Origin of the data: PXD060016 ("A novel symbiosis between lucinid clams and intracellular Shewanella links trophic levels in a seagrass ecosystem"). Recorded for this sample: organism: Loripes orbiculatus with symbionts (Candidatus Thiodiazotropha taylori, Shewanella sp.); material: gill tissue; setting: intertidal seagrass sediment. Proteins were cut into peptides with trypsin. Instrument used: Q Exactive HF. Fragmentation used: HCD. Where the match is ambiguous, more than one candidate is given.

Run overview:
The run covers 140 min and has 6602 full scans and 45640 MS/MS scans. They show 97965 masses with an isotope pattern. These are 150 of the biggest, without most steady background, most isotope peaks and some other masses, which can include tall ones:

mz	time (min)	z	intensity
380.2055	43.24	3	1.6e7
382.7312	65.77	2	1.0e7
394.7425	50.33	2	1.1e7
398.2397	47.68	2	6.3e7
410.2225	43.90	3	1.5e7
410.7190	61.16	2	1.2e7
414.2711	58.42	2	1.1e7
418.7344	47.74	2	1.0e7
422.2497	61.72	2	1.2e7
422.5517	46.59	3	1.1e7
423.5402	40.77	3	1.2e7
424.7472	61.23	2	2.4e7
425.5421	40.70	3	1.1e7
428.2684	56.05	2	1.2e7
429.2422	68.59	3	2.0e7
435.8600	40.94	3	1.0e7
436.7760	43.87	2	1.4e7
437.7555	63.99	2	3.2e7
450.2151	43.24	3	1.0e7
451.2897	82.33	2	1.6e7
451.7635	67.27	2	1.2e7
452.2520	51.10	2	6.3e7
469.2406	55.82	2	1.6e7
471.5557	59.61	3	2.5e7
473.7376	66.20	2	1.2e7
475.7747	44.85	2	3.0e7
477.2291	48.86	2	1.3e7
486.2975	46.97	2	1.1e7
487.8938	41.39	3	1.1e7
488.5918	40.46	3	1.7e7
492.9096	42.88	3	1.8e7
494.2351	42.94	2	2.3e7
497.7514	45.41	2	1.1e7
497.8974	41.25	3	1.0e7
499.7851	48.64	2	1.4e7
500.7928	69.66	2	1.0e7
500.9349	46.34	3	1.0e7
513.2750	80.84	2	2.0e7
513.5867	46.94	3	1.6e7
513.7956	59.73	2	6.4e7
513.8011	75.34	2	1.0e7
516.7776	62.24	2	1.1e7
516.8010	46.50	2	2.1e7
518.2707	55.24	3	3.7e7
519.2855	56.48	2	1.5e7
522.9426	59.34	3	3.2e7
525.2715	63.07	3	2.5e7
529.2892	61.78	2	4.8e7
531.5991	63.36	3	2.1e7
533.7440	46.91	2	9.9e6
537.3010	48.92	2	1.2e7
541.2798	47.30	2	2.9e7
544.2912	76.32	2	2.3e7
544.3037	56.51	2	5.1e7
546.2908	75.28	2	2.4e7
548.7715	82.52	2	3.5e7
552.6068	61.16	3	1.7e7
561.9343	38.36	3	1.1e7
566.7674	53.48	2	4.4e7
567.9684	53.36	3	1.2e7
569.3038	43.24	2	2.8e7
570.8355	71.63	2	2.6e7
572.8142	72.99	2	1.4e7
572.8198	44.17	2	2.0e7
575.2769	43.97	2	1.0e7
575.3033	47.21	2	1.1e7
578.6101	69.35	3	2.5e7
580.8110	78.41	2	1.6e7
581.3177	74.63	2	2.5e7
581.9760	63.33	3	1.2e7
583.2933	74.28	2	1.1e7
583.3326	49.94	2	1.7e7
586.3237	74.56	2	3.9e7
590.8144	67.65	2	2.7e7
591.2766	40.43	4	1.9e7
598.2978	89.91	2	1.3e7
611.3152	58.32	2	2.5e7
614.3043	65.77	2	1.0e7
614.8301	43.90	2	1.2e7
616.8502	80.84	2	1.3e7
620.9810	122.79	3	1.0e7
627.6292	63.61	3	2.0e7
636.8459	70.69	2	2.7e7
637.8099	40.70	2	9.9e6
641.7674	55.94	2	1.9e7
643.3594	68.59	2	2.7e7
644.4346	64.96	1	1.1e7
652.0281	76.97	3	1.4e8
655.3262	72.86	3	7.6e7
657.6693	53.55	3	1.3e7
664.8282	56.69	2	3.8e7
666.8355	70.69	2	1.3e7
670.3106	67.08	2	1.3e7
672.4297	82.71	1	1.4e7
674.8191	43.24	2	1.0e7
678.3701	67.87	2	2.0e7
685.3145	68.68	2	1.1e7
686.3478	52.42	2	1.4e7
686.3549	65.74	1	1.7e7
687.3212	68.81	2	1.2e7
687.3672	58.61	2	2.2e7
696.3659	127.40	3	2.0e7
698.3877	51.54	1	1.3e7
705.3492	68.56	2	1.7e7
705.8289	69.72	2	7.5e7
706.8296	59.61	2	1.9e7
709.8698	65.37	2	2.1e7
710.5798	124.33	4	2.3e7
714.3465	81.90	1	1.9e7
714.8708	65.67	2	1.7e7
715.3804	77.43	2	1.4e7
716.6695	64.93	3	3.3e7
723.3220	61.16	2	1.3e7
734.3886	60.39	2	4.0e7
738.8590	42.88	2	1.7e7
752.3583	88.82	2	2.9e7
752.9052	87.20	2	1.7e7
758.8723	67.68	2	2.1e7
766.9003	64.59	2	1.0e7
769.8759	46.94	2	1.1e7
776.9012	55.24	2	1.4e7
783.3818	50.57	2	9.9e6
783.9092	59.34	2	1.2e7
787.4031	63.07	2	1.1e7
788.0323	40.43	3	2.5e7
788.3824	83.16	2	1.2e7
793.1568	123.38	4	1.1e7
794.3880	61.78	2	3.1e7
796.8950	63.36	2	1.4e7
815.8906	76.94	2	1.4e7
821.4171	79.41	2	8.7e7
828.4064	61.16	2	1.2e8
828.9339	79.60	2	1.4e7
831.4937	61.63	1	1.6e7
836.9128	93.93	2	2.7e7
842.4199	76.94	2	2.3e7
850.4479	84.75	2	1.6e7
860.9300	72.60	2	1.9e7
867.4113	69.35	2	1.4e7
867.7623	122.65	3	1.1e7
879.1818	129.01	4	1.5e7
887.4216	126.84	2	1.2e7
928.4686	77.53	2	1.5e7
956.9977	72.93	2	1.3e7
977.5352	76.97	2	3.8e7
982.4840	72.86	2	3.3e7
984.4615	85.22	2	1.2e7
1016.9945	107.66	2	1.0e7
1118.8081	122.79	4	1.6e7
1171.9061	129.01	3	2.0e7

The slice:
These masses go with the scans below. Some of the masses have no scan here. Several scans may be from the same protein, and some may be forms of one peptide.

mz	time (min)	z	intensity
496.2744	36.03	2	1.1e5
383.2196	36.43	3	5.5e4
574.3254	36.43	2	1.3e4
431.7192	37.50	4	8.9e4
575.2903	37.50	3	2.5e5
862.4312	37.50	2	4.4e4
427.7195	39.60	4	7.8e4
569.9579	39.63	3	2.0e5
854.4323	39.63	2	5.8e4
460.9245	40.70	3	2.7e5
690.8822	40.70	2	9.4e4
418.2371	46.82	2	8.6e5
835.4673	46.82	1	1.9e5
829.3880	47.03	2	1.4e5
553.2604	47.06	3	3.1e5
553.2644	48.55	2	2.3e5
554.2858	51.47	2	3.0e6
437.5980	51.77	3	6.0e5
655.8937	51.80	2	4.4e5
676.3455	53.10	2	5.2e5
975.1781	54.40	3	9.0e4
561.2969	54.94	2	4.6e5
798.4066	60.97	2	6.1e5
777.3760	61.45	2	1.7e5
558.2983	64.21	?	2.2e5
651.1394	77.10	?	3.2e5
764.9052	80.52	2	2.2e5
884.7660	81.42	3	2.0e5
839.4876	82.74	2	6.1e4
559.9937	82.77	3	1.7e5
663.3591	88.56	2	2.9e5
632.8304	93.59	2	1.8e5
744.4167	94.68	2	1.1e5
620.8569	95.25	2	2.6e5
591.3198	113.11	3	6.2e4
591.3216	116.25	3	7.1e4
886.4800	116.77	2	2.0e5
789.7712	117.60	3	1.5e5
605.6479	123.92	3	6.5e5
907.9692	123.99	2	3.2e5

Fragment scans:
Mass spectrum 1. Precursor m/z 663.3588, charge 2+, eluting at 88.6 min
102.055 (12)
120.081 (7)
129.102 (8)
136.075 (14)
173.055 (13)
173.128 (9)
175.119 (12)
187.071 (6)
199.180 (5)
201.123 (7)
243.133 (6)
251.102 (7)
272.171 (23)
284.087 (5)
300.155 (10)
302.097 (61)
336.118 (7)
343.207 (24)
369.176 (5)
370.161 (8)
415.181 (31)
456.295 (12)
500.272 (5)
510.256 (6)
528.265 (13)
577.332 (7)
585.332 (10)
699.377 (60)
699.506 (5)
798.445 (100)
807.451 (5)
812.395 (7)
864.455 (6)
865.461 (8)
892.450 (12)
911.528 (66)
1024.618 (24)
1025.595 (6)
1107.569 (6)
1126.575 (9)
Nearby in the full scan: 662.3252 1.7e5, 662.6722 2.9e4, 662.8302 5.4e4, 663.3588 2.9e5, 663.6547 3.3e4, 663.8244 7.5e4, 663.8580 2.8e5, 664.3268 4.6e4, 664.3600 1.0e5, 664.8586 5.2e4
Putative peptide: DGELLVNEIAPR
Posterior probability: 99%
From: N5-carboxyaminoimidazole ribonucleotide synthase (purK, A0A9E4KGB8, Candidatus Thiodiazotropha)
Fragment assignments: 175.119 (y1+); 272.171 (y2+); 343.207 (y3+); 456.295 (y4+); 585.332 (y5+); 699.377 (y6+); 798.445 (y7+); 911.528 (y8+); 1024.618 (y9+); 577.332 (y10++); 173.055 (b2+); 302.097 (b3+); 415.181 (b4+); 528.265 (b5+); 284.087 (b3-H2O+); 510.256 (b5-H2O+); 500.272 (a5+); 187.071 (internal GE); 243.133 (internal EL); 300.155 (internal GEL); 102.055 (E immonium)

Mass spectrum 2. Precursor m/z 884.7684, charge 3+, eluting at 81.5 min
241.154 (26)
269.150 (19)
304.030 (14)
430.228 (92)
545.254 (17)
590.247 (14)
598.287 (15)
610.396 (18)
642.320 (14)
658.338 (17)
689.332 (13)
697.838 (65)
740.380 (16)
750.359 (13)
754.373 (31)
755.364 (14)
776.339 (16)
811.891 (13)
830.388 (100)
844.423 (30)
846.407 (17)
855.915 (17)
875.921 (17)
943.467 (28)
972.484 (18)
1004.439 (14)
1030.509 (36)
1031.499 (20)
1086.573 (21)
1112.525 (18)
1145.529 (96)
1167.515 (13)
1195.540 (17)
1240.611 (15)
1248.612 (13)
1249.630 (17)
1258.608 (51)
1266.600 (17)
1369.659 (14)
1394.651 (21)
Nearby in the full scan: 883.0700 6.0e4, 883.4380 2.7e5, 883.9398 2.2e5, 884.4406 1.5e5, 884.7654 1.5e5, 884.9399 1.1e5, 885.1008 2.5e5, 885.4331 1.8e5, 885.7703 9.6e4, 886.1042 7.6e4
Putative peptide: none found

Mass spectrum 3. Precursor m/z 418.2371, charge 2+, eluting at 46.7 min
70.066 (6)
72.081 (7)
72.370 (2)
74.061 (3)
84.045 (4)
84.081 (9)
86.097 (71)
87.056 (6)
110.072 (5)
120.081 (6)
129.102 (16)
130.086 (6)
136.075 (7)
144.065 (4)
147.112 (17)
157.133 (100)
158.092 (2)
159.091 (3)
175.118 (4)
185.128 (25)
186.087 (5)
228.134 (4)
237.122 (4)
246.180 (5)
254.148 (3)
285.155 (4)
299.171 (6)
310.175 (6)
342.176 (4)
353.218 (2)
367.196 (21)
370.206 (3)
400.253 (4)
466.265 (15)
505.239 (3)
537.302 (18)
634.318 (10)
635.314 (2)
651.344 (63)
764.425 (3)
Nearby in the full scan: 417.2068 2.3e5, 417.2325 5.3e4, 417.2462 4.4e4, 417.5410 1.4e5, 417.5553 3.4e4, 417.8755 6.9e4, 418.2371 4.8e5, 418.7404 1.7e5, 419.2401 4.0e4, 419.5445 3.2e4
Putative peptide: ALNAVGYK
Posterior probability: 99%
From: Small ribosomal subunit protein uS11 (rpsK, A0A1S2TWN6, Shewanella algae)
Fragment assignments: 147.112 (y1+); 310.175 (y2+); 367.196 (y3+); 466.265 (y4+); 537.302 (y5+); 651.344 (y6+); 764.425 (y7+); 185.128 (b2+); 299.171 (b3+); 370.206 (b4+); 129.102 (y1-H2O+); 130.086 (y1-NH3+); 634.318 (y6-NH3+); 157.133 (a2+); 158.092 (internal NA-CO); 186.087 (internal NA); 228.134 (internal LN); 285.155 (internal NAV); 342.176 (internal NAVG); 72.081 (V immonium); 84.081 (K-NH3 immonium); 86.097 (L/I immonium); 87.056 (N immonium); 136.075 (Y immonium)

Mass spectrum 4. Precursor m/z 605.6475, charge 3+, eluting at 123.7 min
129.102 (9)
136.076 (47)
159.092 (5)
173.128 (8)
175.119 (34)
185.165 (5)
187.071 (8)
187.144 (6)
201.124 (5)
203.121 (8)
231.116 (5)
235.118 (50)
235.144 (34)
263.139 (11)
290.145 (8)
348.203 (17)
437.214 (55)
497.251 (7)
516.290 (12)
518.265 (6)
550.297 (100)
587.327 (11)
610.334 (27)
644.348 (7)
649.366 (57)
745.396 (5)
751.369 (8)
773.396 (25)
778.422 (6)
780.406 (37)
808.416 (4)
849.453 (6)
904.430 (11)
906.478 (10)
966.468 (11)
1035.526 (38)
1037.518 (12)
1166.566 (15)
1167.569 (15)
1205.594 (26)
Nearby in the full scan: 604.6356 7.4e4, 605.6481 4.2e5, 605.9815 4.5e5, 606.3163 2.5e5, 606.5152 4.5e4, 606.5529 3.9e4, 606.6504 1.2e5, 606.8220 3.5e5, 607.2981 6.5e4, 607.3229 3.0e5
Putative peptide: YVPHLPAAGEMVLFDR
Posterior probability: 99%
From: ADP/GDP-polyphosphate phosphotransferase (ppk2, A0A944M8Y2, Candidatus Thiodiazotropha)
Fragment assignments: 175.119 (y1+); 290.145 (y2+); 437.214 (y3+); 550.297 (y4+); 649.366 (y5+); 780.406 (y6+); 966.468 (y8+); 1205.594 (y11+); 263.139 (b2+); 497.251 (b4+); 610.334 (b5+); 778.422 (b7+); 849.453 (b8+); 906.478 (b9+); 1035.526 (b10+); 518.265 (b10++); 1166.566 (b11+); 235.144 (a2+); 187.071 (internal GE); 203.121 (internal MV-CO); 231.116 (internal MV); 235.118 (internal PH); 348.203 (internal PHL); 516.290 (internal PHLPA); 587.327 (internal PHLPAA); 136.076 (Y immonium); 1167.569 (b11+ isotope)

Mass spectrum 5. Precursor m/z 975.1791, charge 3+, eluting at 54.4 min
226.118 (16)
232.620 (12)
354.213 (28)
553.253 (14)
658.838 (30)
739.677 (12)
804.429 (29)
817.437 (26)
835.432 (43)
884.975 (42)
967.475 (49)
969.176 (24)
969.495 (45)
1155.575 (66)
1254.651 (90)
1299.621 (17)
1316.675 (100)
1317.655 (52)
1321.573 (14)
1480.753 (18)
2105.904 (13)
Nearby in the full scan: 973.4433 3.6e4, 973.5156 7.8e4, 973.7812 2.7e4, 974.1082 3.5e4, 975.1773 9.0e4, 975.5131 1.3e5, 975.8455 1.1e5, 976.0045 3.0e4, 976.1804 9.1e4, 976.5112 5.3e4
Putative peptide: unidentified

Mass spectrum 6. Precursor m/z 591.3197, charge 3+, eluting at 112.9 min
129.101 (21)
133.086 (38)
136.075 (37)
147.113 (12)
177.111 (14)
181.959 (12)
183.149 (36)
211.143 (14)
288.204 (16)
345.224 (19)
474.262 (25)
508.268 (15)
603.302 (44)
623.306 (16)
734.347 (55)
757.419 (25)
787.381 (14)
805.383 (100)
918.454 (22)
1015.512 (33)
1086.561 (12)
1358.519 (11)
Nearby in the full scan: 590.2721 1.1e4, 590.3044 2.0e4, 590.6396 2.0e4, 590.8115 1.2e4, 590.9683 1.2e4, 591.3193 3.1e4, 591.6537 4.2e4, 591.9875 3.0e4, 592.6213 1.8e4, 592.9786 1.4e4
Putative peptide: MTVQLIAPIAMEEGLR
Posterior probability: 99%
From: Elongation factor Tu (tuf, A0A9E4KC81, Candidatus Thiodiazotropha)
Fragment assignments: 288.204 (y2+); 345.224 (y3+); 474.262 (y4+); 603.302 (y5+); 734.347 (y6+); 805.383 (y7+); 918.454 (y8+); 1015.512 (y9+); 508.268 (y9++); 1086.561 (y10+); 757.419 (b7+); 787.381 (y7-H2O+); 183.149 (internal PI-CO); 211.143 (internal PI)

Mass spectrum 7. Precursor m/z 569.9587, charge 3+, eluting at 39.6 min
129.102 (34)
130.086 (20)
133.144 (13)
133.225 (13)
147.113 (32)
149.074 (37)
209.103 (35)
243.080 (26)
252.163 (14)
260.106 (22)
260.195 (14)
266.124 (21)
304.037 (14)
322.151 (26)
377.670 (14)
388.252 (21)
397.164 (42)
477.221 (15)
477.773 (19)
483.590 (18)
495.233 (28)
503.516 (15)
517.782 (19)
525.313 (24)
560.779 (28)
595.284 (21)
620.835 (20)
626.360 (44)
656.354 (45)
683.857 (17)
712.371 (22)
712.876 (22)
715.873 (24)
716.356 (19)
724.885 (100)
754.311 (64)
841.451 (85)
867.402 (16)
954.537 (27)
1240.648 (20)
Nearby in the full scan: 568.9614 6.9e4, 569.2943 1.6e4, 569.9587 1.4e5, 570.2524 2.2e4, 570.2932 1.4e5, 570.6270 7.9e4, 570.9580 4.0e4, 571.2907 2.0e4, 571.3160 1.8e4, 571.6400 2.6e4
Putative peptide: MQHATGQLSQTHQLK
Posterior probability: 99%
Fragment assignments: 147.113 (y1+); 260.195 (y2+); 388.252 (y3+); 525.313 (y4+); 626.360 (y5+); 841.451 (y7+); 954.537 (y8+); 477.773 (y8++); 1240.648 (y11+); 620.835 (y11++); 656.354 (y12++); 724.885 (y13++); 483.590 (y13+++); 260.106 (b2+); 397.164 (b3+); 377.670 (b7++); 867.402 (b8+); 129.102 (y1-H2O+); 130.086 (y1-NH3+); 715.873 (y13-H2O++); 243.080 (b2-NH3+); 209.103 (internal HA); 266.124 (internal QH); 495.233 (internal QTHQ)

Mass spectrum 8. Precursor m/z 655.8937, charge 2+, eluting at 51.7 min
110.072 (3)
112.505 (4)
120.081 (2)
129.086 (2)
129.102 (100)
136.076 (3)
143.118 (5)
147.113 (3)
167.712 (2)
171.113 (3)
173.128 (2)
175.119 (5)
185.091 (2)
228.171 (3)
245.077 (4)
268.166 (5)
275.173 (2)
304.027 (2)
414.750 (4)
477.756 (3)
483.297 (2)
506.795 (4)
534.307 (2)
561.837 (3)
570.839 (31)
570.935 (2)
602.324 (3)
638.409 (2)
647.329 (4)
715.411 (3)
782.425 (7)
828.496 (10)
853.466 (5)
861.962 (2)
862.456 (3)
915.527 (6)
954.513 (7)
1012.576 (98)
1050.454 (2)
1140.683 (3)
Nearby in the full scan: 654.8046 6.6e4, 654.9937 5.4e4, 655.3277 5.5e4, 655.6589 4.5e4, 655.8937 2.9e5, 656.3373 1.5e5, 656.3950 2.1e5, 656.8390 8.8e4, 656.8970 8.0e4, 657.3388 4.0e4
Putative peptide: AVKPSPTLAVTAR
Posterior probability: 90%
From: Aminotransferase (JAZ07_22440, A0A9E4P6F8, Candidatus Thiodiazotropha)
Fragment assignments: 175.119 (y1+); 828.496 (y8+); 414.750 (y8++); 915.527 (y9+); 1012.576 (y10+); 506.795 (y10++); 1140.683 (y11+); 570.839 (y11++); 171.113 (b2+); 483.297 (b5+); 561.837 (y11-H2O++); 143.118 (a2+); 185.091 (internal PS); 228.171 (internal VK)

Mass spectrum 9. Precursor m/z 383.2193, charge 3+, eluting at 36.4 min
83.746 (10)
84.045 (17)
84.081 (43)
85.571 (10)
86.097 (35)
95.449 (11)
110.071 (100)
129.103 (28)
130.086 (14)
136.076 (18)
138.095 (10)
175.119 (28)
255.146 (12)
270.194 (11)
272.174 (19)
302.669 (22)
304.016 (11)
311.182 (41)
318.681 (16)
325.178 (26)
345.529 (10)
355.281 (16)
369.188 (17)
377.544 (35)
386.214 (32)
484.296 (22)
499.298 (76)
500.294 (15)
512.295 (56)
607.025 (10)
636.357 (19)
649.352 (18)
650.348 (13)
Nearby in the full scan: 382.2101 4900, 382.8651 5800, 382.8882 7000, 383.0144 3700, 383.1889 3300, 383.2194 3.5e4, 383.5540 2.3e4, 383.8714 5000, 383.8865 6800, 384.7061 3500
Putative peptide: RINQHLNPR
Posterior probability: 99%
From: ADP/GDP-polyphosphate phosphotransferase (ppk2, A0A944M8Y2, Candidatus Thiodiazotropha)
Fragment assignments: 175.119 (y1+); 272.174 (y2+); 386.214 (y3+); 499.298 (y4+); 636.357 (y5+); 318.681 (y5++); 270.194 (b2+); 512.295 (b4+); 649.352 (b5+); 325.178 (b5++); 255.146 (y2-NH3+); 369.188 (y3-NH3+); 484.296 (a4+); 377.544 (p-NH3+++); 84.045 (Q-NH3 immonium); 86.097 (L/I immonium); 110.071 (H immonium)

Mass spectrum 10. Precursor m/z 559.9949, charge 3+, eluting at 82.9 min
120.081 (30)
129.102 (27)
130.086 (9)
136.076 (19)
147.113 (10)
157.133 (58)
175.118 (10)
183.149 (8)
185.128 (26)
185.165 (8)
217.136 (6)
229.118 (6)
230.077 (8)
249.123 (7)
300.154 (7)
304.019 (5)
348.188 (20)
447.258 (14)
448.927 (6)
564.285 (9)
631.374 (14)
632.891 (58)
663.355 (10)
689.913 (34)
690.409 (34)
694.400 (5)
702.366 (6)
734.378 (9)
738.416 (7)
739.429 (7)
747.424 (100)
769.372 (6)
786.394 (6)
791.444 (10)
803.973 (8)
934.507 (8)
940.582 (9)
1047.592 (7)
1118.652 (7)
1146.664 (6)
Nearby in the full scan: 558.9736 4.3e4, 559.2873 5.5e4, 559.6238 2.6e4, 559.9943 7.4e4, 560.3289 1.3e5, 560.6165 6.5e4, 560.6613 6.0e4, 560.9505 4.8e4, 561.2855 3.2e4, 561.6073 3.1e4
Putative peptide: ALDNPARPLVAIVGGSK
Posterior probability: 99%
From: Phosphoglycerate kinase (pgk, A0ABT6U8R0, Shewanella xiamenensis)
Fragment assignments: 147.113 (y1+); 348.188 (y4+); 447.258 (y5+); 631.374 (y7+); 940.582 (y10+); 632.891 (y13++); 689.913 (y14++); 747.424 (y15++); 803.973 (y16++); 185.128 (b2+); 300.154 (b3+); 1047.592 (b10+); 694.400 (b14++); 129.102 (y1-H2O+); 130.086 (y1-NH3+); 738.416 (y15-H2O++); 564.285 (b6-H2O+); 157.133 (a2+); 229.118 (internal LD); 230.077 (internal DN); 690.409 (y14++ isotope)

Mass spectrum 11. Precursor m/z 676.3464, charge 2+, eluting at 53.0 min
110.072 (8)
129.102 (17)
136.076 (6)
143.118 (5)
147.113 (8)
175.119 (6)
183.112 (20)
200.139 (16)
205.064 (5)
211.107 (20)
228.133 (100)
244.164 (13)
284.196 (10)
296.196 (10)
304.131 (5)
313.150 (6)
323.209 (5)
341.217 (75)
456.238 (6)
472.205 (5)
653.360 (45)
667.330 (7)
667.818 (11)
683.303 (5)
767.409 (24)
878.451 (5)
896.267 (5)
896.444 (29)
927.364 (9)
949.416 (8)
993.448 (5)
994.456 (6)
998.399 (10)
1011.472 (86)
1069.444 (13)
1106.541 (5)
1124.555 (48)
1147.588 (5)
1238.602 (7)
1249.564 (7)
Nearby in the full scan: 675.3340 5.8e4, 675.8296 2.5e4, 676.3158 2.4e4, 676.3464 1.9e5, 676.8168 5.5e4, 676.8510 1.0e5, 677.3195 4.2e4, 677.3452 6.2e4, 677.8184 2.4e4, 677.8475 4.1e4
Putative peptide: LNIDENPNTPPK
Posterior probability: 99%
From: Thioredoxin (trxA, A0A9E4P2U2, Candidatus Thiodiazotropha)
Fragment assignments: 147.113 (y1+); 244.164 (y2+); 653.360 (y6+); 767.409 (y7+); 896.444 (y8+); 1124.555 (y10+); 1238.602 (y11+); 228.133 (b2+); 341.217 (b3+); 1011.472 (b9+); 129.102 (y1-H2O+); 1106.541 (y10-H2O+); 211.107 (b2-NH3+); 323.209 (b3-H2O+); 200.139 (a2+); 313.150 (internal PNT); 472.205 (internal NIDE)

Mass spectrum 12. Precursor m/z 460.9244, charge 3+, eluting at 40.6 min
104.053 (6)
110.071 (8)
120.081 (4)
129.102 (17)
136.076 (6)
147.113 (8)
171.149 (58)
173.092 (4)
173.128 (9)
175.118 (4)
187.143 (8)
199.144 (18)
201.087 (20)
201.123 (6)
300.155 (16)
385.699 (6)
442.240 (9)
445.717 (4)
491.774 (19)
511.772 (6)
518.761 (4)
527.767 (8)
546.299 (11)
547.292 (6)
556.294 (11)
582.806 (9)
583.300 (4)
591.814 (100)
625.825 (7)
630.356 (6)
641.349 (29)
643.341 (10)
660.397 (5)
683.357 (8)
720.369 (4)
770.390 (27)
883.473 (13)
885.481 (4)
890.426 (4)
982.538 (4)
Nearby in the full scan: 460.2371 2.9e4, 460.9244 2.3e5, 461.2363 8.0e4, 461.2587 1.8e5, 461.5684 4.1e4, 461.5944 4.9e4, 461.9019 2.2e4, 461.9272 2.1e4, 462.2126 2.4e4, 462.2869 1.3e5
Putative peptide: VVAEVISHGRGEK
Posterior probability: 99%
Fragment assignments: 147.113 (y1+); 546.299 (y5+); 683.357 (y6+); 770.390 (y7+); 385.699 (y7++); 883.473 (y8+); 442.240 (y8++); 982.538 (y9+); 491.774 (y9++); 556.294 (y10++); 591.814 (y11++); 641.349 (y12++); 199.144 (b2+); 129.102 (y1-H2O+); 547.292 (y10-H2O++); 582.806 (y11-H2O++); 583.300 (y11-NH3++); 171.149 (a2+); 173.092 (internal AE-CO); 173.128 (internal IS-CO); 201.087 (internal AE); 201.123 (internal IS); 300.155 (internal VAE); 110.071 (H immonium)

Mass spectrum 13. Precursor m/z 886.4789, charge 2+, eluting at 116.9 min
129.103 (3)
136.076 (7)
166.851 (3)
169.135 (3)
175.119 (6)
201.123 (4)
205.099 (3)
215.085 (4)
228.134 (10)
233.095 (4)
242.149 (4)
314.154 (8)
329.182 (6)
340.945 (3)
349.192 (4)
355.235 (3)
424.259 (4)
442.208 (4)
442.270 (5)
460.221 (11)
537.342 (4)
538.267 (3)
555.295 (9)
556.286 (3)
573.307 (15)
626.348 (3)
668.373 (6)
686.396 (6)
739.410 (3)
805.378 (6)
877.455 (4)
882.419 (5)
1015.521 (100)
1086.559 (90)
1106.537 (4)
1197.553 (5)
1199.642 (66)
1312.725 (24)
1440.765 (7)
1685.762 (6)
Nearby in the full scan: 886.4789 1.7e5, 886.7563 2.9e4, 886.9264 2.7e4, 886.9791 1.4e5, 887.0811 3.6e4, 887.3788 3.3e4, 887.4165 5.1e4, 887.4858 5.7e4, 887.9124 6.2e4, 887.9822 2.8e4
The same neutral mass as scan 6, in a different charge state, but 4 min later. Shared peaks include that scan's y7+, y9+ and y10+.
Putative peptide: MTVQLIAPIAMEEGLR
Posterior probability: 99%
From: Elongation factor Tu (tuf, A0A9E4KC81, Candidatus Thiodiazotropha)
Fragment assignments: 175.119 (y1+); 805.378 (y7+); 1015.521 (y9+); 1086.559 (y10+); 1199.642 (y11+); 1312.725 (y12+); 233.095 (b2+); 460.221 (b4+); 573.307 (b5+); 215.085 (b2-H2O+); 314.154 (b3-H2O+); 442.208 (b4-H2O+); 555.295 (b5-H2O+); 668.373 (b6-H2O+); 739.410 (b7-H2O+); 205.099 (a2+); 201.123 (internal TV); 228.134 (internal VQ); 242.149 (internal QL); 329.182 (internal TVQ); 355.235 (internal QLI)

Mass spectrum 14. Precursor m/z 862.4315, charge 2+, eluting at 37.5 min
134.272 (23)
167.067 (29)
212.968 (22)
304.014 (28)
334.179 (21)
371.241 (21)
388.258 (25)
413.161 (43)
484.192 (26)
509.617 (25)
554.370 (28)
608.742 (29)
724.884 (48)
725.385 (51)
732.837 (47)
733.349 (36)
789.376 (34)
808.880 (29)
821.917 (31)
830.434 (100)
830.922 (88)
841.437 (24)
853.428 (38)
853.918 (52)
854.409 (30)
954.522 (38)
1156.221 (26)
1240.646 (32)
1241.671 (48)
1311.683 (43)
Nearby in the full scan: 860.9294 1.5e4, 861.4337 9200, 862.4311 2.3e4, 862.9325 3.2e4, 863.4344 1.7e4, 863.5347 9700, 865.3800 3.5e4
Compared with scan 7, the neutral mass is about 15.99 Da heavier. Recurring here: scan 7's y3+, y7+, y8+, y11+ and y13++. Shifted by that mass: scan 7's b3+ to 413.161.
Putative peptide: M(ox)QHATGQLSQTHQLK
Posterior probability: 99%
Fragment assignments: 388.258 (y3+); 841.437 (y7+); 954.522 (y8+); 1240.646 (y11+); 1311.683 (y12+); 724.884 (y13++); 413.161 (b3+); 484.192 (b4+); 732.837 (b13++); 789.376 (b14++); 853.428 (p-H2O++); 853.918 (p-NH3++); 725.385 (y13++ isotope)

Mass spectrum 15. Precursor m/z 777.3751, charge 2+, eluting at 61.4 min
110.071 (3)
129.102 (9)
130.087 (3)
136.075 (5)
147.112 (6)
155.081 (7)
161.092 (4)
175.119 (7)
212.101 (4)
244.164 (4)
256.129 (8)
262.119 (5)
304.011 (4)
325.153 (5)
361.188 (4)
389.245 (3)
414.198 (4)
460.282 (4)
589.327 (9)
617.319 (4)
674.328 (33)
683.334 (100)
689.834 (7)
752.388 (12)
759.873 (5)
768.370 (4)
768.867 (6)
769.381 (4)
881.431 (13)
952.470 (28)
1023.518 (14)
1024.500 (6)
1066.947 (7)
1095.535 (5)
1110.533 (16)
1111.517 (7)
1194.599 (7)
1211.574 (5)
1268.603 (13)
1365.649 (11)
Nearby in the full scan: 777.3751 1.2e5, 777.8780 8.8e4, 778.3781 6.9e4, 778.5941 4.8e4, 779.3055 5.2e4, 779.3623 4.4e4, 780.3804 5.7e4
Putative peptide: unknown

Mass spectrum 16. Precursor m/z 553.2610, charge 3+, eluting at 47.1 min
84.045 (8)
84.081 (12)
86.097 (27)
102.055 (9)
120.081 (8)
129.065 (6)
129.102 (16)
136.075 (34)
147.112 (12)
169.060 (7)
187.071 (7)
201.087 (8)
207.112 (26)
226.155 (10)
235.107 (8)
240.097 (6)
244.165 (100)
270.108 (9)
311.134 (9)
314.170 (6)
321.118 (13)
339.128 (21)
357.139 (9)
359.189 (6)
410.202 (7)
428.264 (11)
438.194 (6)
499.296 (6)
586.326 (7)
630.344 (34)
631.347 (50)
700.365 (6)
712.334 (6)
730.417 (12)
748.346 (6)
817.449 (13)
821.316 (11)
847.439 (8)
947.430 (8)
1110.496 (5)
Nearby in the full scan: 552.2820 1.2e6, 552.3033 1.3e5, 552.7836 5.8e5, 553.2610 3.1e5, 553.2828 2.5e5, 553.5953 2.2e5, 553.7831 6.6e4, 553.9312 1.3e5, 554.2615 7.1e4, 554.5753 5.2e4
Putative peptide: AYAELYAQDDNKEK
Posterior probability: 90%
Fragment assignments: 147.112 (y1+); 748.346 (y6+); 947.430 (y8+); 1110.496 (y9+); 712.334 (y12++); 235.107 (b2+); 129.102 (y1-H2O+); 207.112 (a2+); 314.170 (internal AEL); 84.045 (E-H2O immonium); 84.081 (K-NH3 immonium); 86.097 (L/I immonium); 102.055 (E immonium); 136.075 (Y immonium)

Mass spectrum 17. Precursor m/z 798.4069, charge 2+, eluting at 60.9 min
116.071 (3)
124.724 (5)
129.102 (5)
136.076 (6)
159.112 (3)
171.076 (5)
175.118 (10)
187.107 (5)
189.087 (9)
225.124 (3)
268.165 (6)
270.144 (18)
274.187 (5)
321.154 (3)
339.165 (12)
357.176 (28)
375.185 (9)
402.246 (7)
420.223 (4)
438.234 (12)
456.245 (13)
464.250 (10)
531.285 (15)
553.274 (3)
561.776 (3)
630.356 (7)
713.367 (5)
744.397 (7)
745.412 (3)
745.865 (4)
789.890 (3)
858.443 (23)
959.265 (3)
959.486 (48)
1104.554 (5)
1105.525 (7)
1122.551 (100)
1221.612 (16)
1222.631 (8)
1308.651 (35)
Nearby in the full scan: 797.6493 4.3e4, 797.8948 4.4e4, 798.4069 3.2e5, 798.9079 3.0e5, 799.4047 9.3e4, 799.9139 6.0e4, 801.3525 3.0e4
Putative peptide: STVSVYTNNVEQVR
Posterior probability: 99%
Fragment assignments: 175.118 (y1+); 274.187 (y2+); 402.246 (y3+); 531.285 (y4+); 630.356 (y5+); 744.397 (y6+); 858.443 (y7+); 959.486 (y8+); 1122.551 (y9+); 561.776 (y9++); 1221.612 (y10+); 1308.651 (y11+); 189.087 (b2+); 375.185 (b4+); 1105.525 (y9-NH3+); 171.076 (b2-H2O+); 270.144 (b3-H2O+); 357.176 (b4-H2O+); 456.245 (b5-H2O+); 789.890 (p-NH3++); 159.112 (internal VS-CO); 187.107 (internal VS); 136.076 (Y immonium)

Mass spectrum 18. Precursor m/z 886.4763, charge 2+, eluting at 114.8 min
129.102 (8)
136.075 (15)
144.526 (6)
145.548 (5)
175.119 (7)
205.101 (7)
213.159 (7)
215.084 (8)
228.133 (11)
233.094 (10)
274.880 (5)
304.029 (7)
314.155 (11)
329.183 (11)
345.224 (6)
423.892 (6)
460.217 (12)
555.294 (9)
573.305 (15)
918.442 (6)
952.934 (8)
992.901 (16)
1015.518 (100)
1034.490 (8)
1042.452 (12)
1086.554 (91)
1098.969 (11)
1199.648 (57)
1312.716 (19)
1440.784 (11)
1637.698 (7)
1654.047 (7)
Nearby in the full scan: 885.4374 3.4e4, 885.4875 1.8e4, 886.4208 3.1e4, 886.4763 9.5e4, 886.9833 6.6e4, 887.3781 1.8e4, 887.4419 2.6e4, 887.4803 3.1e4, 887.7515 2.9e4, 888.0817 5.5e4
Same neutral mass as scan 6, in a different charge state, but 2 min later. The peaks in common include scan 6's y3+, y9+ and y10+.
Putative peptide: MTVQLIAPIAMEEGLR
Posterior probability: 99%
From: Elongation factor Tu (tuf, A0A9E4KC81, Candidatus Thiodiazotropha)
Fragment assignments: 175.119 (y1+); 345.224 (y3+); 1015.518 (y9+); 1086.554 (y10+); 1199.648 (y11+); 1312.716 (y12+); 1440.784 (y13+); 233.094 (b2+); 460.217 (b4+); 573.305 (b5+); 215.084 (b2-H2O+); 314.155 (b3-H2O+); 555.294 (b5-H2O+); 205.101 (a2+); 228.133 (internal VQ); 329.183 (internal TVQ)

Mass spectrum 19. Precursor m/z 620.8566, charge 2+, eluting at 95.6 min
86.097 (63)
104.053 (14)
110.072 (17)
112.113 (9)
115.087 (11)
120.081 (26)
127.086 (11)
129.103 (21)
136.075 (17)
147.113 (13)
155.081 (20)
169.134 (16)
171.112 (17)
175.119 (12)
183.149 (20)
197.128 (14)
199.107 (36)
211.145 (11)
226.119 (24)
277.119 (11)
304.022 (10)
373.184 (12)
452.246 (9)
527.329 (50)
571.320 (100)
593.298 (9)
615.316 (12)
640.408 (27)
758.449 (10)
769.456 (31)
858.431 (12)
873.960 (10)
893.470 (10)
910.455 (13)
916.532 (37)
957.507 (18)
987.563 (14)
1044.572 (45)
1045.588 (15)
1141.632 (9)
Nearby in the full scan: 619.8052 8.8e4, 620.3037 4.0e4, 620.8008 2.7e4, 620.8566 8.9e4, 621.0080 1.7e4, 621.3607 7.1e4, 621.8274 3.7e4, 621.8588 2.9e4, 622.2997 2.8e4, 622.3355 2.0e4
Putative peptide: VPGAFELPLAAR
Posterior probability: 99%
From: 6,7-dimethyl-8-ribityllumazine synthase (ribH, A0A1S2TMB2, Shewanella algae)
Fragment assignments: 175.119 (y1+); 527.329 (y5+); 640.408 (y6+); 769.456 (y7+); 916.532 (y8+); 987.563 (y9+); 1044.572 (y10+); 1141.632 (y11+); 571.320 (y11++); 197.128 (b2+); 169.134 (a2+); 127.086 (internal PG-CO); 155.081 (internal PG); 183.149 (internal LP-CO); 211.145 (internal LP); 226.119 (internal PGA); 277.119 (internal FE); 373.184 (internal PGAF); 615.316 (internal PGAFEL); 86.097 (L/I immonium); 120.081 (F immonium)

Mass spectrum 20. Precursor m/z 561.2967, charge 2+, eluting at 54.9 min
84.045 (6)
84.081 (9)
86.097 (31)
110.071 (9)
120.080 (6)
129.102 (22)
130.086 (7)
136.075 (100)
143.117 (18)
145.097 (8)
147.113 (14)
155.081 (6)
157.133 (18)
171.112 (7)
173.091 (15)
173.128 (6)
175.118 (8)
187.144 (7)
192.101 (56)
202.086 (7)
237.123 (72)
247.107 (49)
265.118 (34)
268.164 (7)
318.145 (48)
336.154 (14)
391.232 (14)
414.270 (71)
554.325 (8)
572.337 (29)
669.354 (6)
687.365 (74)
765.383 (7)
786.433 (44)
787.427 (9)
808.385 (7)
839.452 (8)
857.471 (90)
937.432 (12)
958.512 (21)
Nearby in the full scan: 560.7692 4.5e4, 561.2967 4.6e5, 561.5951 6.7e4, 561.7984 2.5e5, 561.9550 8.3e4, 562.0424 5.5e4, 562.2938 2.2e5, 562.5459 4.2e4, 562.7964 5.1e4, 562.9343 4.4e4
Putative peptide: YTAVDGTPGLK
Posterior probability: 99%
From: Aminotransferase (JAZ07_22440, A0A9E4P6F8, Candidatus Thiodiazotropha)
Fragment assignments: 147.113 (y1+); 414.270 (y4+); 572.337 (y6+); 687.365 (y7+); 786.433 (y8+); 857.471 (y9+); 958.512 (y10+); 265.118 (b2+); 336.154 (b3+); 129.102 (y1-H2O+); 130.086 (y1-NH3+); 554.325 (y6-H2O+); 669.354 (y7-H2O+); 839.452 (y9-H2O+); 247.107 (b2-H2O+); 318.145 (b3-H2O+); 237.123 (a2+); 143.117 (internal AV-CO); 145.097 (internal TA-CO); 155.081 (internal PG); 171.112 (internal AV); 173.091 (internal TA); 268.164 (internal PGL); 84.081 (K-NH3 immonium); 86.097 (L/I immonium); 136.075 (Y immonium)

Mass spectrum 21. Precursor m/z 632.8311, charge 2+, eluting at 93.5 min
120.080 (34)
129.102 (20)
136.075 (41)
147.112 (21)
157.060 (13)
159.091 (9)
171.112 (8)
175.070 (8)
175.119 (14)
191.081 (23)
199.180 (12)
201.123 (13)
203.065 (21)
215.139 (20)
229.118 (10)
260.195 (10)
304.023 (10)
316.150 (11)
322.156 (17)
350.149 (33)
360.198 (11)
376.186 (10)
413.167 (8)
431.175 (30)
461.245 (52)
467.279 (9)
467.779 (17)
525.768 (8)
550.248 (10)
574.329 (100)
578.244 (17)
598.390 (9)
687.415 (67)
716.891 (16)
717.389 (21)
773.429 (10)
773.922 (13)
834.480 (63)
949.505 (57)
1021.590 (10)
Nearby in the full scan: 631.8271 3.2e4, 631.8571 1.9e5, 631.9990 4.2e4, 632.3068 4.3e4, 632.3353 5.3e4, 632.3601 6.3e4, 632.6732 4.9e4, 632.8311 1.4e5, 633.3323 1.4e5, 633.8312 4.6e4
Putative peptide: SDLDFILTQGR
Posterior probability: 99%
From: Protein HflK (hflK, A0A9E4N328, Candidatus Thiodiazotropha)
Fragment assignments: 175.119 (y1+); 360.198 (y3+); 461.245 (y4+); 574.329 (y5+); 687.415 (y6+); 834.480 (y7+); 949.505 (y8+); 203.065 (b2+); 316.150 (b3+); 431.175 (b4+); 578.244 (b5+); 413.167 (b4-H2O+); 175.070 (a2+); 550.248 (a5+); 201.123 (internal DL-CO); 215.139 (internal LT); 229.118 (internal DL); 376.186 (internal LDF); 120.080 (F immonium)

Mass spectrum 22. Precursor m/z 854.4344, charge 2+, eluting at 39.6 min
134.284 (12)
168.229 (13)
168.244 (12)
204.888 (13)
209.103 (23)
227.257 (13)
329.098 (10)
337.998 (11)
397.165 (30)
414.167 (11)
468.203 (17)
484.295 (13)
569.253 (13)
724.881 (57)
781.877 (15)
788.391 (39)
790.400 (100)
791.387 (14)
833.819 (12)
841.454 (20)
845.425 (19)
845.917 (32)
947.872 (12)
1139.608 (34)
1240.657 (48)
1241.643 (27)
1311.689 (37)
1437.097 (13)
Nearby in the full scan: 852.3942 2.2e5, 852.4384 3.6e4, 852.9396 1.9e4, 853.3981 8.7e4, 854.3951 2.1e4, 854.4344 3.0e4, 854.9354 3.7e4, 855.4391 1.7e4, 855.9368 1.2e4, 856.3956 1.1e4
The same neutral mass as scan 7, at another charge and at about the same time. Shared peaks include that scan's b3+, y7+, y11+ and y13++.
Putative peptide: MQHATGQLSQTHQLK
Posterior probability: 90%
Fragment assignments: 841.454 (y7+); 1139.608 (y10+); 1240.657 (y11+); 1311.689 (y12+); 724.881 (y13++); 397.165 (b3+); 468.203 (b4+); 569.253 (b5+); 845.425 (p-H2O++); 845.917 (p-NH3++); 209.103 (internal HA)

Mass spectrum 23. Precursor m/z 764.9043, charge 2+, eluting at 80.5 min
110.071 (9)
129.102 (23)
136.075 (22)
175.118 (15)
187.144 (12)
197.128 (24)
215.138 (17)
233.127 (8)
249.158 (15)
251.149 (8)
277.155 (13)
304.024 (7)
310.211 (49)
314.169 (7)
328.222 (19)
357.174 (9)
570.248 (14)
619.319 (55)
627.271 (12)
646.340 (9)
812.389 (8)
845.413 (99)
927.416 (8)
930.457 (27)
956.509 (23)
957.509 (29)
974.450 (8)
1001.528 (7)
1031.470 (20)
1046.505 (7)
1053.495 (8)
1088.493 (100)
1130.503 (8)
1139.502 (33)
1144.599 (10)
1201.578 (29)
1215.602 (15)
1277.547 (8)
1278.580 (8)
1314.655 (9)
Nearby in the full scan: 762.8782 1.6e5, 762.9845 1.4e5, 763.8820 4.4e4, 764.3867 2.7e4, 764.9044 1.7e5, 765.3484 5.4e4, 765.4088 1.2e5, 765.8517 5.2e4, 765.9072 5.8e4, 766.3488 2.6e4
Putative peptide: ITLIGGEPEPPYSR
Posterior probability: 99%
From: FAD-dependent oxidoreductase (KME65_01630, A0A944M5M9, Candidatus Thiodiazotropha)
Fragment assignments: 175.118 (y1+); 619.319 (y5+); 845.413 (y7+); 974.450 (y8+); 1031.470 (y9+); 1088.493 (y10+); 1201.578 (y11+); 1314.655 (y12+); 215.138 (b2+); 328.222 (b3+); 197.128 (b2-H2O+); 310.211 (b3-H2O+); 187.144 (a2+); 357.174 (internal IGGE); 136.075 (Y immonium)

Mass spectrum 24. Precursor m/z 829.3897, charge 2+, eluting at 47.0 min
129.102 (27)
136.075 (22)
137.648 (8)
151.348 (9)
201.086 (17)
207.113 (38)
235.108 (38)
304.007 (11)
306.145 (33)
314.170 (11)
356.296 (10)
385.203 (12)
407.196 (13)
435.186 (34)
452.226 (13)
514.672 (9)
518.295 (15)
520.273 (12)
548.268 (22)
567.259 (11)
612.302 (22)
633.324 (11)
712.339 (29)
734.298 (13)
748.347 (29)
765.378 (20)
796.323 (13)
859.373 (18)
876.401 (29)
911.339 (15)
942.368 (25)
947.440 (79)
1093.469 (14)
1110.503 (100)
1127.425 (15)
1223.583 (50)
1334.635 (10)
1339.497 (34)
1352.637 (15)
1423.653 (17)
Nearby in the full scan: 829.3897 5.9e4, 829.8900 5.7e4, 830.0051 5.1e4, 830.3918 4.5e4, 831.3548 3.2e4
The same neutral mass as scan 16, in a different charge state and at about the same time. Recurring here: scan 16's b2+, y6+, y8+, y9+ and y12++.
Putative peptide: AYAELYAQDDNKEK
Posterior probability: 99%
Fragment assignments: 518.295 (y4+); 633.324 (y5+); 748.347 (y6+); 876.401 (y7+); 947.440 (y8+); 1110.503 (y9+); 1223.583 (y10+); 612.302 (y10++); 1352.637 (y11+); 1423.653 (y12+); 712.339 (y12++); 235.108 (b2+); 306.145 (b3+); 435.186 (b4+); 548.268 (b5+); 129.102 (y1-H2O+); 859.373 (y7-NH3+); 1093.469 (y9-NH3+); 1334.635 (y11-H2O+); 207.113 (a2+); 520.273 (a5+); 201.086 (internal AE); 314.170 (internal AEL); 136.075 (Y immonium)

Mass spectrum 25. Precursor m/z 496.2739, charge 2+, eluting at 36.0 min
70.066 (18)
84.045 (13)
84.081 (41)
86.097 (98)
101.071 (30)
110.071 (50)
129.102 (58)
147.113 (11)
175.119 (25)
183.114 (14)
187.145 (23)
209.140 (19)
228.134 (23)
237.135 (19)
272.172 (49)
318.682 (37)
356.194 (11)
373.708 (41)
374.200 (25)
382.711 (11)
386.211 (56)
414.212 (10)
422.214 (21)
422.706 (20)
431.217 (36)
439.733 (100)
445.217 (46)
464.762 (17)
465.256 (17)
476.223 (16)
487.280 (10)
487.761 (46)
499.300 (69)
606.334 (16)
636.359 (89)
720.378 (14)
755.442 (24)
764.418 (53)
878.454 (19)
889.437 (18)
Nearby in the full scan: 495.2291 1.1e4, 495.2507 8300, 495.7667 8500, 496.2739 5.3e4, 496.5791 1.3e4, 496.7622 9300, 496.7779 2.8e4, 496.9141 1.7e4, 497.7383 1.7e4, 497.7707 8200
Against scan 9, the neutral mass is about 156.10 Da lighter. Recurring here: that scan's y1+, y2+, y3+, y4+, y5+ and y5++. Shifted by that mass: scan 9's b4+ to 356.194 (b3+ here).
Putative peptide: INQHLNPR
Posterior probability: 99%
From: ADP/GDP-polyphosphate phosphotransferase (ppk2, A0A944M8Y2, Candidatus Thiodiazotropha)
Fragment assignments: 175.119 (y1+); 272.172 (y2+); 386.211 (y3+); 499.300 (y4+); 636.359 (y5+); 318.682 (y5++); 764.418 (y6+); 382.711 (y6++); 878.454 (y7+); 439.733 (y7++); 228.134 (b2+); 356.194 (b3+); 606.334 (b5+); 720.378 (b6+); 374.200 (y6-NH3++); 431.217 (y7-NH3++); 476.223 (b4-NH3+); 487.761 (p-NH3++); 70.066 (P immonium); 84.045 (Q-NH3 immonium); 86.097 (L/I immonium); 101.071 (Q immonium); 110.071 (H immonium)

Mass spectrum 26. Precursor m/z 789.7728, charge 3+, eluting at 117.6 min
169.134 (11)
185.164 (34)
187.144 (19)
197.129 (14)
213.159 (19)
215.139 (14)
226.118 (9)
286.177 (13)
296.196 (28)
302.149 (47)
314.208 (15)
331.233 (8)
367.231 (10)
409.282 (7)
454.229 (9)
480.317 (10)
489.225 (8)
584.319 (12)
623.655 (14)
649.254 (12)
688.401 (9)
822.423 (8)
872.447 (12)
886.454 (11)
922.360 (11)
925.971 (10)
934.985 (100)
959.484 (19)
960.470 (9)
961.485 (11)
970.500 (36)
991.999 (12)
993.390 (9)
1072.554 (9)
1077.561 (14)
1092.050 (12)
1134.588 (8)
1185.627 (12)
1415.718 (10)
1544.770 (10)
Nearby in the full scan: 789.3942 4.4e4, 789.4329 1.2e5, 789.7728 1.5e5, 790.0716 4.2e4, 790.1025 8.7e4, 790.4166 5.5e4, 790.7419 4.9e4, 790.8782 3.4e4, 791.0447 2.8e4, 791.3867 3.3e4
Putative peptide: VITIAPGAVETELLSHTTSDAIK via the M+1 peak
Posterior probability: 99%
Fragment assignments: 331.233 (y3+); 872.447 (y8+); 959.484 (y9+); 1072.554 (y10+); 1185.627 (y11+); 1415.718 (y13+); 1544.770 (y14+); 822.423 (y15++); 886.454 (y17++); 934.985 (y18++); 970.500 (y19++); 1077.561 (y21++); 213.159 (b2+); 314.208 (b3+); 584.319 (y11-H2O++); 925.971 (y18-H2O++); 961.485 (y19-H2O++); 296.196 (b3-H2O+); 409.282 (b4-H2O+); 480.317 (b5-H2O+); 185.164 (a2+); 187.144 (internal IT-CO); 197.129 (internal IT-H2O); 215.139 (internal IT); 226.118 (internal APG); 286.177 (internal TIA); 454.229 (internal PGAVE)

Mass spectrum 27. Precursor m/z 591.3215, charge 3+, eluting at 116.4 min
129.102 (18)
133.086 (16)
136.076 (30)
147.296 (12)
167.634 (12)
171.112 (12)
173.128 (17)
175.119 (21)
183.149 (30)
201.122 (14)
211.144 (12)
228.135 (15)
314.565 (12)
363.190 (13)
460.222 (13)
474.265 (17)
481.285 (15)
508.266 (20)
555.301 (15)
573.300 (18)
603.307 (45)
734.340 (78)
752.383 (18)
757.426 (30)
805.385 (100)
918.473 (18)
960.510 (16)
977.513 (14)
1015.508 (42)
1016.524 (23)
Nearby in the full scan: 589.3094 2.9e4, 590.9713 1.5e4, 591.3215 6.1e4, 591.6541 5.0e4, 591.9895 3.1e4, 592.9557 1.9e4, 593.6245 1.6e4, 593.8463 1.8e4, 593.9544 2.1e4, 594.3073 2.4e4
Same neutral mass as scan 13, in a different charge state. The peaks in common include that scan's b4+, b5+, y1+, y7+ and y9+.
Putative peptide: MTVQLIAPIAMEEGLR
Posterior probability: 99%
From: Elongation factor Tu (tuf, A0A9E4KC81, Candidatus Thiodiazotropha)
Fragment assignments: 175.119 (y1+); 474.265 (y4+); 603.307 (y5+); 734.340 (y6+); 805.385 (y7+); 918.473 (y8+); 1015.508 (y9+); 508.266 (y9++); 460.222 (b4+); 573.300 (b5+); 757.426 (b7+); 555.301 (b5-H2O+); 171.112 (internal GL); 173.128 (internal TV-CO); 183.149 (internal PI-CO); 201.122 (internal TV); 211.144 (internal PI); 228.135 (internal VQ)

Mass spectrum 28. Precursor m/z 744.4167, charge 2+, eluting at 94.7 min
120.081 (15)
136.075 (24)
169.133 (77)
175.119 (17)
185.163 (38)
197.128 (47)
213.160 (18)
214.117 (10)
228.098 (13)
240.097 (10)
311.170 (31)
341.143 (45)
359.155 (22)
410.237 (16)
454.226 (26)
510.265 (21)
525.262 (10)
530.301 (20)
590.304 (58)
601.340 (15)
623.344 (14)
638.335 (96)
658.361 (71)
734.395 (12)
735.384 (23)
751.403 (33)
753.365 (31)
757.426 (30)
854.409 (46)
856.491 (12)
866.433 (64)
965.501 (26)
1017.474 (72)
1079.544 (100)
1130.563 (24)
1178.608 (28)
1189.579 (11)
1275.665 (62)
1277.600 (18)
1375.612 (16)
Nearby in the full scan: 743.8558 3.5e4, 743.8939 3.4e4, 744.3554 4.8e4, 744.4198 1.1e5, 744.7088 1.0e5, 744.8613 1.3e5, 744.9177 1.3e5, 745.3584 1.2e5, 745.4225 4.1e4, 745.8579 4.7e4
Putative peptide: VIPVNVDQITSFR
Posterior probability: 99%
From: Protein HflK (hflK, A0A9E4N328, Candidatus Thiodiazotropha)
Fragment assignments: 175.119 (y1+); 510.265 (y4+); 623.344 (y5+); 751.403 (y6+); 866.433 (y7+); 965.501 (y8+); 1079.544 (y9+); 1178.608 (y10+); 1275.665 (y11+); 638.335 (y11++); 213.160 (b2+); 185.163 (a2+); 169.133 (internal PV-CO); 197.128 (internal PV); 214.117 (internal VN); 311.170 (internal PVN); 410.237 (internal PVNV); 525.262 (internal PVNVD); 120.081 (F immonium)

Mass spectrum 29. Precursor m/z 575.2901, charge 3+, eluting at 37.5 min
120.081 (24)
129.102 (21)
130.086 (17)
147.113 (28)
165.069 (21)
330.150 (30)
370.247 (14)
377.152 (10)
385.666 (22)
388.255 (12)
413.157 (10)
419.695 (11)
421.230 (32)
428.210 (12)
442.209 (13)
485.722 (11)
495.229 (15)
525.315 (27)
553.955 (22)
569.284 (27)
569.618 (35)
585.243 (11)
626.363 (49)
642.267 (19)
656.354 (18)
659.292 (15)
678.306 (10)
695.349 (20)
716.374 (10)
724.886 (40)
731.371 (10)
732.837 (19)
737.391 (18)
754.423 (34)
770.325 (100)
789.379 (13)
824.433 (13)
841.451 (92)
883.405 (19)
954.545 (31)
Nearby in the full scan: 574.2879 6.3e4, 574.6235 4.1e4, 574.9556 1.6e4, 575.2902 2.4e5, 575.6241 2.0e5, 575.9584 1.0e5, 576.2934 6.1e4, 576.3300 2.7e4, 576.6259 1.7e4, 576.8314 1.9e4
Same neutral mass as scan 14, at another charge and at about the same time. The peaks in common include scan 14's b3+, b13++, b14++, y3+, y7+ and y13++.
Putative peptide: M(ox)QHATGQLSQTHQLK
Posterior probability: 99%
Fragment assignments: 147.113 (y1+); 388.255 (y3+); 525.315 (y4+); 626.363 (y5+); 754.423 (y6+); 841.451 (y7+); 421.230 (y7++); 954.545 (y8+); 656.354 (y12++); 724.886 (y13++); 413.157 (b3+); 585.243 (b5+); 642.267 (b6+); 770.325 (b7+); 385.666 (b7++); 883.405 (b8+); 442.209 (b8++); 485.722 (b9++); 732.837 (b13++); 789.379 (b14++); 129.102 (y1-H2O+); 130.086 (y1-NH3+); 370.247 (y3-H2O+); 737.391 (y6-NH3+); 824.433 (y7-NH3+); 716.374 (y13-NH3++); 377.152 (b7-NH3++); 553.955 (p-CH4SO+++); 569.284 (p-H2O+++); 569.618 (p-NH3+++); 495.229 (internal QTHQ)

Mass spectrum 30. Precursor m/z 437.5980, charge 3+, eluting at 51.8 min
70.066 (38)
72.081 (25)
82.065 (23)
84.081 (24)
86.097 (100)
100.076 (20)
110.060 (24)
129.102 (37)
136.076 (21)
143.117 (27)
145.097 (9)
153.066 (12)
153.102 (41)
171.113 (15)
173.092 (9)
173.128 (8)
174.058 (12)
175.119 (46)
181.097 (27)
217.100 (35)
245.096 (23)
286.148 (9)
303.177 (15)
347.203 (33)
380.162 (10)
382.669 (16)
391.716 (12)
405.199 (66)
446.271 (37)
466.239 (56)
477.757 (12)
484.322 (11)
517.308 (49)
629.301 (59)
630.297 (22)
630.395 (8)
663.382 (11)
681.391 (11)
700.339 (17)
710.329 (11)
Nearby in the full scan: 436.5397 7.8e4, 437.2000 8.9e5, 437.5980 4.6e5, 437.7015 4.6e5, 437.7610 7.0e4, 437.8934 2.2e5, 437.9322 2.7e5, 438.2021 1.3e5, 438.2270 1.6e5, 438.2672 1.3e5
Putative peptide: AVKPSPTLAVTAR
Posterior probability: 99%
From: Aminotransferase (JAZ07_22440, A0A9E4P6F8, Candidatus Thiodiazotropha)
Fragment assignments: 175.119 (y1+); 347.203 (y3+); 446.271 (y4+); 517.308 (y5+); 630.395 (y6+); 171.113 (b2+); 681.391 (b7+); 153.102 (b2-H2O+); 663.382 (b7-H2O+); 143.117 (a2+); 145.097 (internal TA-CO); 173.092 (internal TA); 70.066 (P immonium); 72.081 (V immonium); 84.081 (K-NH3 immonium); 86.097 (L/I immonium)

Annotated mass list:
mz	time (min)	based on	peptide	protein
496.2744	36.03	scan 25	INQHLNPR	ppk2
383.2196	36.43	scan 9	RINQHLNPR	ppk2
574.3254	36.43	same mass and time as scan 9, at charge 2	RINQHLNPR	ppk2
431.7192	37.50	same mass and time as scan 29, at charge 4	M(ox)QHATGQLSQTHQLK	-
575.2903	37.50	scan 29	M(ox)QHATGQLSQTHQLK	-
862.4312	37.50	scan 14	M(ox)QHATGQLSQTHQLK	-
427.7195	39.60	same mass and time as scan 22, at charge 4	MQHATGQLSQTHQLK	-
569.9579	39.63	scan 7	MQHATGQLSQTHQLK	-
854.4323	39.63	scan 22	MQHATGQLSQTHQLK	-
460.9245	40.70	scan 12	VVAEVISHGRGEK	-
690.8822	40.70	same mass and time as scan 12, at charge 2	VVAEVISHGRGEK	-
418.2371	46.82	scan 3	ALNAVGYK	rpsK
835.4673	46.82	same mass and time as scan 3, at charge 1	ALNAVGYK	rpsK
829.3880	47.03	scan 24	AYAELYAQDDNKEK	-
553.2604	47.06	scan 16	AYAELYAQDDNKEK	-
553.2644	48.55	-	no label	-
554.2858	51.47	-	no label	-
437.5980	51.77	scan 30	AVKPSPTLAVTAR	Aminotransferase (A0A9E4P6F8)
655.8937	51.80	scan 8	AVKPSPTLAVTAR	Aminotransferase (A0A9E4P6F8)
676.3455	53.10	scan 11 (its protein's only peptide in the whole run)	LNIDENPNTPPK	trxA (rests on one peptide)
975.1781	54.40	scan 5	no label	-
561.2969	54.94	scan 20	YTAVDGTPGLK	Aminotransferase (A0A9E4P6F8)
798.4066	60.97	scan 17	STVSVYTNNVEQVR	-
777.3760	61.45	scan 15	no label	-
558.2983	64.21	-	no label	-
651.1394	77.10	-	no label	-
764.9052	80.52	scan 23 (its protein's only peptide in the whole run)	ITLIGGEPEPPYSR	FAD-dependent oxidoreductase (A0A944M5M9) (rests on one peptide)
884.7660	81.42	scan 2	no label	-
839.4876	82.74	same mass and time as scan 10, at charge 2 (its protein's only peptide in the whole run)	ALDNPARPLVAIVGGSK	pgk (rests on one peptide)
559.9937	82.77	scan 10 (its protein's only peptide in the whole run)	ALDNPARPLVAIVGGSK	pgk (rests on one peptide)
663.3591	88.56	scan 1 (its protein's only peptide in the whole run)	DGELLVNEIAPR	purK (rests on one peptide)
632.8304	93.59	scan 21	SDLDFILTQGR	hflK
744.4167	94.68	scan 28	VIPVNVDQITSFR	hflK
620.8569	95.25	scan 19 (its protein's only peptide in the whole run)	VPGAFELPLAAR	ribH (rests on one peptide)
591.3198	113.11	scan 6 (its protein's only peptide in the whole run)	MTVQLIAPIAMEEGLR	tuf (rests on one peptide)
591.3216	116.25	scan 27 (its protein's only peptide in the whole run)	MTVQLIAPIAMEEGLR	tuf (rests on one peptide)
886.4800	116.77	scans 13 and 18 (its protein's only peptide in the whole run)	MTVQLIAPIAMEEGLR	tuf (rests on one peptide)
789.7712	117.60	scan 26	VITIAPGAVETELLSHTTSDAIK via the M+1 peak	-
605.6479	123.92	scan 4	YVPHLPAAGEMVLFDR	ppk2
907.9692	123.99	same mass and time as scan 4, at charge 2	YVPHLPAAGEMVLFDR	ppk2

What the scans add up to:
- Scans 4, 9 and 25: 3 peptides of ADP/GDP-polyphosphate phosphotransferase (ppk2, A0A944M8Y2, Candidatus Thiodiazotropha). These scans cover residues 63-71 and 94-109 of its 271 residues.
- Scans 8, 20 and 30: 2 peptides of Aminotransferase (JAZ07_22440, A0A9E4P6F8, Candidatus Thiodiazotropha). These scans cover residues 11-23 and 65-75 of its 395 residues.
- Scans 21 and 28: 2 peptides of Protein HflK (hflK, A0A9E4N328, Candidatus Thiodiazotropha). These scans cover residues 116-128 and 183-193 of its 385 residues.